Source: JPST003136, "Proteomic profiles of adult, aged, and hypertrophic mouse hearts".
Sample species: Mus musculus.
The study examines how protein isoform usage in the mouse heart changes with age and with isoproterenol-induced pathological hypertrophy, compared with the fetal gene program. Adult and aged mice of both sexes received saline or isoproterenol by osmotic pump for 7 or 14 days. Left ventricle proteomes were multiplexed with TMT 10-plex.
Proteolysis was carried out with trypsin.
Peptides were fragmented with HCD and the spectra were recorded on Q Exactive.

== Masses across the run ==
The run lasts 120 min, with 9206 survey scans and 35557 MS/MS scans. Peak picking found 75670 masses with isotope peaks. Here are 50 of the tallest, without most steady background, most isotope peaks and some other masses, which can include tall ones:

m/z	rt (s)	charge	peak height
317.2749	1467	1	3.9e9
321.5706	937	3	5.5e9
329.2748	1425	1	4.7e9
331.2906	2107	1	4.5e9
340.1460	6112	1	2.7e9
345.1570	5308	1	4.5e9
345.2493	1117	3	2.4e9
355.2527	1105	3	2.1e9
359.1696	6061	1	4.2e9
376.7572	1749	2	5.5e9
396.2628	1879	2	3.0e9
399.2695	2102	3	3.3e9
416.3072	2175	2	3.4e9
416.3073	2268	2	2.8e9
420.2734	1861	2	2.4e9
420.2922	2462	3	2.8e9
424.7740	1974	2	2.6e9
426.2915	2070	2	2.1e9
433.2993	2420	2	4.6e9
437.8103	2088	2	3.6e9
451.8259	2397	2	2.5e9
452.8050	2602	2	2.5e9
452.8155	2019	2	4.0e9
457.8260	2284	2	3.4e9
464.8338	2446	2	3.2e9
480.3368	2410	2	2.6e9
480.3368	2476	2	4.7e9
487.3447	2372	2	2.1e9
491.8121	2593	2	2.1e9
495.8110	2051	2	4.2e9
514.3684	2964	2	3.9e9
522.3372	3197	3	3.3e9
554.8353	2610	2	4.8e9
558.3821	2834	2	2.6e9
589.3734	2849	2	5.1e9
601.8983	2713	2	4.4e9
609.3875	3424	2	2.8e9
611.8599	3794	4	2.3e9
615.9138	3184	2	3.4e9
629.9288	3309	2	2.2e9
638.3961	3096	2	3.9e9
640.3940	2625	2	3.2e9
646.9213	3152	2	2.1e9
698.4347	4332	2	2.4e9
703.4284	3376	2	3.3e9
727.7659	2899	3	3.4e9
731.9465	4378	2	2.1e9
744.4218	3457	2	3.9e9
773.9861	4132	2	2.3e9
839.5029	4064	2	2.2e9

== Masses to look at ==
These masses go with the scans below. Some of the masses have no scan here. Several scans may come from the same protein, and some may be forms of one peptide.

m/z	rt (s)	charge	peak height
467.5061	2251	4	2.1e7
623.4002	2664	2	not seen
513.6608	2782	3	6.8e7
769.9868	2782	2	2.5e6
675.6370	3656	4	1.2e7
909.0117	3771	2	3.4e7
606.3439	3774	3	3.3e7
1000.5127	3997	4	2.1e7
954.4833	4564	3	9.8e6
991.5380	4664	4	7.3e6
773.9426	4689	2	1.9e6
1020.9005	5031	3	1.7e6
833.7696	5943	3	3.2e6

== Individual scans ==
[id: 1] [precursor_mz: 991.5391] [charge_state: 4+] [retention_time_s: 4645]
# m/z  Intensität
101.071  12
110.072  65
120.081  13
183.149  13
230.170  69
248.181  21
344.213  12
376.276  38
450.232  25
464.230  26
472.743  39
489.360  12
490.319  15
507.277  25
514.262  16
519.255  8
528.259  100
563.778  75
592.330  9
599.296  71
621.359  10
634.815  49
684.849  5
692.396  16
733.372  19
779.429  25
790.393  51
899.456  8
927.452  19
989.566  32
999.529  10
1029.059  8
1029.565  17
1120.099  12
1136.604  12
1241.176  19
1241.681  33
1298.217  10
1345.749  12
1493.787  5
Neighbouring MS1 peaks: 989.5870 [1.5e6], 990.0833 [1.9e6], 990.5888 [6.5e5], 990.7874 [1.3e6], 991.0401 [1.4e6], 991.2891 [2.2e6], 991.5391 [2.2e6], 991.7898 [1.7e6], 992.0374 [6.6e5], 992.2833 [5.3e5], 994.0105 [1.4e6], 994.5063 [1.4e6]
Likeliest peptide: [TMT6plex]-NYPEGHQAAAVLPVLDLAQRQN[Deamidated]GWLPISAMNK[TMT6plex] as its M+2 isotope (0.85); or something else (0.15)
Fragment ions: 376.28 -> y1 | 490.32 -> y2 | 621.36 -> y3 | 692.40 -> y4 | 779.43 -> y5 | 989.57 -> y7 | 1345.75 -> y10 | 1029.06 -> y16++ | 1241.18 -> y20++ | 344.21 -> b1 | 507.28 -> b2 | 733.37 -> b4 | 790.39 -> b5 | 927.45 -> b6 | 464.23 -> b6++ | 528.26 -> b7++ | 563.78 -> b8++ | 599.30 -> b9++ | 634.82 -> b10++ | 519.26 -> b7-H2O++ | 899.46 -> a6 | 101.07 -> immonium Q | 110.07 -> immonium H | 230.17 -> whole tag | 1029.57 -> y16++ 13C | 1241.68 -> y20++ 13C

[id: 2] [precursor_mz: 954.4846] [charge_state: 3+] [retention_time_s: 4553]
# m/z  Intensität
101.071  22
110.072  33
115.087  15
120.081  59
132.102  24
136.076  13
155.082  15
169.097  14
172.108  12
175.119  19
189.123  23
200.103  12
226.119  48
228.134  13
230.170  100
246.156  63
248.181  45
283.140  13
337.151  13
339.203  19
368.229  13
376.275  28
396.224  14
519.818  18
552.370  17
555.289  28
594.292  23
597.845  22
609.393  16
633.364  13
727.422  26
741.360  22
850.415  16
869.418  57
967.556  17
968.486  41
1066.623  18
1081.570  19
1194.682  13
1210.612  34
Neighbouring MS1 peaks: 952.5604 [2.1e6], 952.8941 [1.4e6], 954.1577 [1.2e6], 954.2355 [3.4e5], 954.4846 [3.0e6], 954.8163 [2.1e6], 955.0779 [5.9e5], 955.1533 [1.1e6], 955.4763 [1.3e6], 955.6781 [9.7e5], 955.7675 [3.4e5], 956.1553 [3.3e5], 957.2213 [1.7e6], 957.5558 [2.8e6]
Likeliest peptide: [TMT6plex]-FC[Carbamidomethyl]GFQVLEPQ[Deamidated]LVYSIGHTPPDAR (0.55); or [TMT6plex]-FC[Carbamidomethyl]GFQVLEPQLVYSIGHTPPDAR as its M+1 isotope (0.35)
Fragment ions (first sequence): 175.12 -> y1 | 246.16 -> y2 | 555.29 -> y5 | 850.42 -> y8 | 594.29 -> b3 | 741.36 -> b4 | 869.42 -> b5 | 968.49 -> b6 | 1081.57 -> b7 | 1210.61 -> b8 | 228.13 -> int QV | 101.07 -> immonium Q | 110.07 -> immonium H | 120.08 -> immonium F | 136.08 -> immonium Y | 230.17 -> whole tag

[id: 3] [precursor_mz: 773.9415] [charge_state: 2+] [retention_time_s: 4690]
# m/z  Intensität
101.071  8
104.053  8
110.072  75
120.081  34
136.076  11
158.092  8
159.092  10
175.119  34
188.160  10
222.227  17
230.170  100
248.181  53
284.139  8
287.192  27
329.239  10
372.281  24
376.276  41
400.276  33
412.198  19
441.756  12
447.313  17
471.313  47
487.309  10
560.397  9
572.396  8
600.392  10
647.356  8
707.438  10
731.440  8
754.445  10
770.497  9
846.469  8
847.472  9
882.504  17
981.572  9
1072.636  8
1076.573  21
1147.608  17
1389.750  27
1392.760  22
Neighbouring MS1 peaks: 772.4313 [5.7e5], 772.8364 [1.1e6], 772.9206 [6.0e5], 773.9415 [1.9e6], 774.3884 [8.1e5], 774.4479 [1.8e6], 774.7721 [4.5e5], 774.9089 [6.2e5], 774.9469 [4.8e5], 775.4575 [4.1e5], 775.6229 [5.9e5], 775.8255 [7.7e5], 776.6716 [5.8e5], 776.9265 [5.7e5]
Likeliest peptide: [TMT6plex]-GIAPWQVMLFR (0.99)
Fragment ions: 175.12 -> y1 | 1076.57 -> y8 | 1147.61 -> y9 | 287.19 -> b1 | 400.28 -> b2 | 471.31 -> b3 | 754.45 -> b5 | 882.50 -> b6 | 981.57 -> b7 | 158.09 -> y1-NH3 | 372.28 -> a2 | 412.20 -> int PWQ | 101.07 -> immonium Q | 104.05 -> immonium M | 120.08 -> immonium F | 159.09 -> immonium W | 230.17 -> whole tag

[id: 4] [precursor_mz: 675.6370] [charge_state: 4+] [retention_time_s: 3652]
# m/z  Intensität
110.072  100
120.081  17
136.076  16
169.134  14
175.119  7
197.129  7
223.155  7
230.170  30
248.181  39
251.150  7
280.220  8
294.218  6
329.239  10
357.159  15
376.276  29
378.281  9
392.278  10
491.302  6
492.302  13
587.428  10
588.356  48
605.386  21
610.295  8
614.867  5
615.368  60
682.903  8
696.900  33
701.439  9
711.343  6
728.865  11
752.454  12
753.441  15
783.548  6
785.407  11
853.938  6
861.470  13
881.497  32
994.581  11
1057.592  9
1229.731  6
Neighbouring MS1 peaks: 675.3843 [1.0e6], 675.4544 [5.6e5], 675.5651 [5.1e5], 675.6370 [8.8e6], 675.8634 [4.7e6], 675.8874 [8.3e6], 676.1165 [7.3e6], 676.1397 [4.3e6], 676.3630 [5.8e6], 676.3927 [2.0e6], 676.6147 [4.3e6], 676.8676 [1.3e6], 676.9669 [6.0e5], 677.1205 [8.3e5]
Likeliest peptide: [TMT6plex]-K[TMT6plex]PVPFSDYIHPVC[Carbamidomethyl]LPDK[TMT6plex] (0.99)
Fragment ions: 376.28 -> y1 | 491.30 -> y2 | 588.36 -> y3 | 701.44 -> y4 | 861.47 -> y5 | 1057.59 -> y7 | 587.43 -> b1 | 294.22 -> b1++ | 783.55 -> b3 | 392.28 -> b3++ | 1229.73 -> b7 | 615.37 -> b7++ | 696.90 -> b8++ | 753.44 -> b9++ | 169.13 -> int PV-CO | 197.13 -> int PV | 223.16 -> int IH-CO | 251.15 -> int IH | 357.16 -> int PVC[Carbamidomethyl] | 110.07 -> immonium H | 120.08 -> immonium F | 136.08 -> immonium Y | 230.17 -> whole tag

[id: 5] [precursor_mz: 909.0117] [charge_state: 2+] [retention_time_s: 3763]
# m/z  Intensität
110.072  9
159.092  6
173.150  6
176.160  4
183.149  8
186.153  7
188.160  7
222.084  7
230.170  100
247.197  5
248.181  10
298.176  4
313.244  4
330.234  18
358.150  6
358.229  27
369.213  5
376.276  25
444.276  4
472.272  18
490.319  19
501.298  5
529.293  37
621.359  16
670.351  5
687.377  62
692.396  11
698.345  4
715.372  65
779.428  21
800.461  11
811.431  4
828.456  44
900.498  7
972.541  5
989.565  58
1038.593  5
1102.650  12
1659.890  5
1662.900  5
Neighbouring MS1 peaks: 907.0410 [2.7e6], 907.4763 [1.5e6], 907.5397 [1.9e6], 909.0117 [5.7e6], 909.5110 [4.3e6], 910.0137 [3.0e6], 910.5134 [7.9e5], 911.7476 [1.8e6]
Likeliest peptide: [TMT6plex]-QNGWLPISAMNK[TMT6plex] (0.99)
Fragment ions: 376.28 -> y1 | 490.32 -> y2 | 621.36 -> y3 | 692.40 -> y4 | 779.43 -> y5 | 989.57 -> y7 | 1102.65 -> y8 | 358.23 -> b1 | 472.27 -> b2 | 529.29 -> b3 | 715.37 -> b4 | 828.46 -> b5 | 1038.59 -> b7 | 972.54 -> y7-NH3 | 698.35 -> b4-NH3 | 811.43 -> b5-NH3 | 330.23 -> a1 | 444.28 -> a2 | 501.30 -> a3 | 687.38 -> a4 | 800.46 -> a5 | 900.50 -> precursor-NH3++ | 298.18 -> int PIS | 358.15 -> int NGW | 369.21 -> int PISA | 159.09 -> immonium W | 230.17 -> whole tag

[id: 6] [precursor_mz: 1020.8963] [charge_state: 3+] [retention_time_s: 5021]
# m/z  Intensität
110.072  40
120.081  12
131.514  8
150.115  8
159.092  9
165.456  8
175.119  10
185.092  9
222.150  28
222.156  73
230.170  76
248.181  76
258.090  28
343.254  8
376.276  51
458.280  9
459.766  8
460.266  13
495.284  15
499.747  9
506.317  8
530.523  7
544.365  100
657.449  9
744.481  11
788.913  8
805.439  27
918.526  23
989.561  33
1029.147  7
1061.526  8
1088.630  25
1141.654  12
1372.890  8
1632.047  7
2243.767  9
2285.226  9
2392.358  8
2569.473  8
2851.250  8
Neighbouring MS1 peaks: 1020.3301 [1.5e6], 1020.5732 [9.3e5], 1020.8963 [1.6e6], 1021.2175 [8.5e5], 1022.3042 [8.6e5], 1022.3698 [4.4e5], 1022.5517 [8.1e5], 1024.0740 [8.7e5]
Likeliest peptide: [TMT6plex]-LYQGNLAVTTLGSPC[Carbamidomethyl]LPWNSLPAK[TMT6plex] as its M+2 isotope (0.90)
Fragment ions: 376.28 -> y1 | 544.37 -> y3 | 657.45 -> y4 | 744.48 -> y5 | 1141.65 -> y8 | 343.25 -> b1 | 506.32 -> b2 | 805.44 -> b5 | 918.53 -> b6 | 989.56 -> b7 | 1088.63 -> b8 | 159.09 -> immonium W | 230.17 -> whole tag

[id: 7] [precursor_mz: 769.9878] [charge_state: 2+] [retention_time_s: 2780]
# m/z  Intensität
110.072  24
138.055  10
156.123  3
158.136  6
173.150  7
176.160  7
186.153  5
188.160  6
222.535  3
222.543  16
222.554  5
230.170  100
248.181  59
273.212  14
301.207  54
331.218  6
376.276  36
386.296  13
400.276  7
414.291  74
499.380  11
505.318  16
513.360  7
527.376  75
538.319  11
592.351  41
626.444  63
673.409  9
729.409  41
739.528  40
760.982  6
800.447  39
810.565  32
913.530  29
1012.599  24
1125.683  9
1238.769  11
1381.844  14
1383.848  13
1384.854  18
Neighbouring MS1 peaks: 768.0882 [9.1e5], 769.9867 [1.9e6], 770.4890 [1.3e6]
Likeliest peptide: [TMT6plex]-ALIVLAHSEK[TMT6plex] (0.99)
Fragment ions: 376.28 -> y1 | 505.32 -> y2 | 592.35 -> y3 | 729.41 -> y4 | 800.45 -> y5 | 913.53 -> y6 | 1012.60 -> y7 | 1125.68 -> y8 | 1238.77 -> y9 | 301.21 -> b1 | 414.29 -> b2 | 527.38 -> b3 | 626.44 -> b4 | 739.53 -> b5 | 810.57 -> b6 | 273.21 -> a1 | 386.30 -> a2 | 499.38 -> a3 | 760.98 -> precursor-H2O++ | 110.07 -> immonium H | 230.17 -> whole tag

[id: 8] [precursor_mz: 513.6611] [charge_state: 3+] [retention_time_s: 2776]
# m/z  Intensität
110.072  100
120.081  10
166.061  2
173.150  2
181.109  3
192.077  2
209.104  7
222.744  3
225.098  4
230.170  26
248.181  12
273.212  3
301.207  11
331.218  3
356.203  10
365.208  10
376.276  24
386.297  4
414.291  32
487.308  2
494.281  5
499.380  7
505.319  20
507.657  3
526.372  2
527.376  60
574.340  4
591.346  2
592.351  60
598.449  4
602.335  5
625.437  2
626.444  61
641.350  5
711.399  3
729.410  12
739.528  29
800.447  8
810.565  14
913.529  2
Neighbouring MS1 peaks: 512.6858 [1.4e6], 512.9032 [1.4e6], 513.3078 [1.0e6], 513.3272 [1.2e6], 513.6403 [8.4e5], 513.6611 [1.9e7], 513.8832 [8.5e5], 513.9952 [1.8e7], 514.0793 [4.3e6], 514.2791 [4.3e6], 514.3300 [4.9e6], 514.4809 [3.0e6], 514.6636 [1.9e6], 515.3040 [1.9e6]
The same neutral mass as scan 7, in a different charge state and at about the same time. Shared peaks include that scan's b5, b6, y1, y2, y3, y4, y5 and y6.
Likeliest peptide: [TMT6plex]-ALIVLAHSEK[TMT6plex] (0.99)
Fragment ions: 376.28 -> y1 | 505.32 -> y2 | 592.35 -> y3 | 729.41 -> y4 | 365.21 -> y4++ | 800.45 -> y5 | 913.53 -> y6 | 301.21 -> b1 | 414.29 -> b2 | 527.38 -> b3 | 626.44 -> b4 | 739.53 -> b5 | 810.57 -> b6 | 487.31 -> y2-H2O | 574.34 -> y3-H2O | 711.40 -> y4-H2O | 356.20 -> y4-H2O++ | 273.21 -> a1 | 386.30 -> a2 | 499.38 -> a3 | 598.45 -> a4 | 507.66 -> precursor-H2O+++ | 181.11 -> int AH-CO | 209.10 -> int AH | 225.10 -> int HS | 110.07 -> immonium H | 230.17 -> whole tag

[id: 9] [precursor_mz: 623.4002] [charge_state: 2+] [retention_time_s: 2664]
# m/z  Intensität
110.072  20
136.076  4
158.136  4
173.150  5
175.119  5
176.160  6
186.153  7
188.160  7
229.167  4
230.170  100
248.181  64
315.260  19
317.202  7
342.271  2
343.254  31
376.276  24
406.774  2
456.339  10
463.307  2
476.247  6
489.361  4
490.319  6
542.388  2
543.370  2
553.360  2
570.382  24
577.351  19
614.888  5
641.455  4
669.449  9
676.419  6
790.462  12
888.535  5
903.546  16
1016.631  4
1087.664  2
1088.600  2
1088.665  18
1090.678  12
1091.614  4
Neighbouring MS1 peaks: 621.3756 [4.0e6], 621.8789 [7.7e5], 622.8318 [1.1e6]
Likeliest peptide: [TMT6plex]-ILNVSNK[TMT6plex] (0.99)
Fragment ions: 376.28 -> y1 | 490.32 -> y2 | 577.35 -> y3 | 676.42 -> y4 | 790.46 -> y5 | 903.55 -> y6 | 343.25 -> b1 | 456.34 -> b2 | 570.38 -> b3 | 669.45 -> b4 | 553.36 -> b3-NH3 | 315.26 -> a1 | 542.39 -> a3 | 641.46 -> a4 | 614.89 -> precursor-NH3++ | 230.17 -> whole tag

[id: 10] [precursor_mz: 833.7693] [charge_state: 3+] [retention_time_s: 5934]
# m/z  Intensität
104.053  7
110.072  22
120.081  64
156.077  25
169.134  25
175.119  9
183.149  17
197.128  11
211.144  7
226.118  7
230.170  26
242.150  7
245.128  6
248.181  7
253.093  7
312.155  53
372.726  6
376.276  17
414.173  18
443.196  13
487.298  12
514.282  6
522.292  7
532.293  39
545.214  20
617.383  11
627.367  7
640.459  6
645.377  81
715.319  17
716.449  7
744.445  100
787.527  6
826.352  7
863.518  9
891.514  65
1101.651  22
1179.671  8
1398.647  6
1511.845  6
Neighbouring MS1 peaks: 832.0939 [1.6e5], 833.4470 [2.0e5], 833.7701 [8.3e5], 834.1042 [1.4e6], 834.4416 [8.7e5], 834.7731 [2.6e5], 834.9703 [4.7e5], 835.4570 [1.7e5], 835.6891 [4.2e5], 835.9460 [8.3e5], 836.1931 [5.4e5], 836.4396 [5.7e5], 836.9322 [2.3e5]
Likeliest peptide: [TMT6plex]-NSTIVFPLPVDMLQGIMGSNH (0.90)
Fragment ions: 156.08 -> y1 | 414.17 -> y4 | 545.21 -> y5 | 715.32 -> y7 | 1398.65 -> y13 | 532.29 -> b3 | 645.38 -> b4 | 744.45 -> b5 | 891.51 -> b6 | 1101.65 -> b8 | 253.09 -> y2-NH3 | 826.35 -> y8-NH3 | 514.28 -> b3-H2O | 627.37 -> b4-H2O | 617.38 -> a4 | 716.45 -> a5 | 863.52 -> a6 | 169.13 -> int PV-CO | 183.15 -> int PL-CO | 197.13 -> int PV | 211.14 -> int PL | 242.15 -> int LQ | 245.13 -> int FP | 312.16 -> int PVD | 443.20 -> int PVDM | 522.29 -> int PLPVD | 104.05 -> immonium M | 110.07 -> immonium H | 120.08 -> immonium F | 230.17 -> whole tag

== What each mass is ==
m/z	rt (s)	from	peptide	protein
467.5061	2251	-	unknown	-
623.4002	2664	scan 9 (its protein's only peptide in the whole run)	[TMT6plex]-ILNVSNK[TMT6plex]	Wnk1 (rests on one peptide)
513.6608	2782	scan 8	[TMT6plex]-ALIVLAHSEK[TMT6plex]	Nqo1
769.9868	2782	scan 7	[TMT6plex]-ALIVLAHSEK[TMT6plex]	Nqo1
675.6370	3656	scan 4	[TMT6plex]-K[TMT6plex]PVPFSDYIHPVC[Carbamidomethyl]LPDK[TMT6plex]	F2
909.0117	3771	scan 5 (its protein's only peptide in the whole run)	[TMT6plex]-QNGWLPISAMNK[TMT6plex]	Ndufv2 (rests on one peptide)
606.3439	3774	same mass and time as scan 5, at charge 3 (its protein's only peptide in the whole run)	[TMT6plex]-QNGWLPISAMNK[TMT6plex]	Ndufv2 (rests on one peptide)
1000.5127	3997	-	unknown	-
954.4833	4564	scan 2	[TMT6plex]-FC[Carbamidomethyl]GFQVLEPQ[Deamidated]LVYSIGHTPPDAR (uncertain)	Nqo1
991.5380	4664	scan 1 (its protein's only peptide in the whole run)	[TMT6plex]-NYPEGHQAAAVLPVLDLAQRQN[Deamidated]GWLPISAMNK[TMT6plex] as its M+2 isotope	Ndufv2 (rests on one peptide)
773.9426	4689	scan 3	[TMT6plex]-GIAPWQVMLFR	F2
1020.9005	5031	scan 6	[TMT6plex]-LYQGNLAVTTLGSPC[Carbamidomethyl]LPWNSLPAK[TMT6plex] as its M+2 isotope	F2
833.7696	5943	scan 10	[TMT6plex]-NSTIVFPLPVDMLQGIMGSNH	Stom

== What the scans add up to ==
- Scans 1 and 5: 2 peptides of NADH dehydrogenase [ubiquinone] flavoprotein 2, mitochondrial (Ndufv2, Q9D6J6). These scans cover residues 68-99 of its 248 residues.
- Scans 2, 7 and 8: 2 peptides of NAD(P)H dehydrogenase [quinone] 1 (Nqo1, Q64669). These scans cover residues 6-15 and 179-201 of its 274 residues.
- Scans 3, 4 and 6: 3 peptides of Prothrombin (F2, P19221). These scans cover residues 222-245, 370-380 and 467-483 of its 618 residues.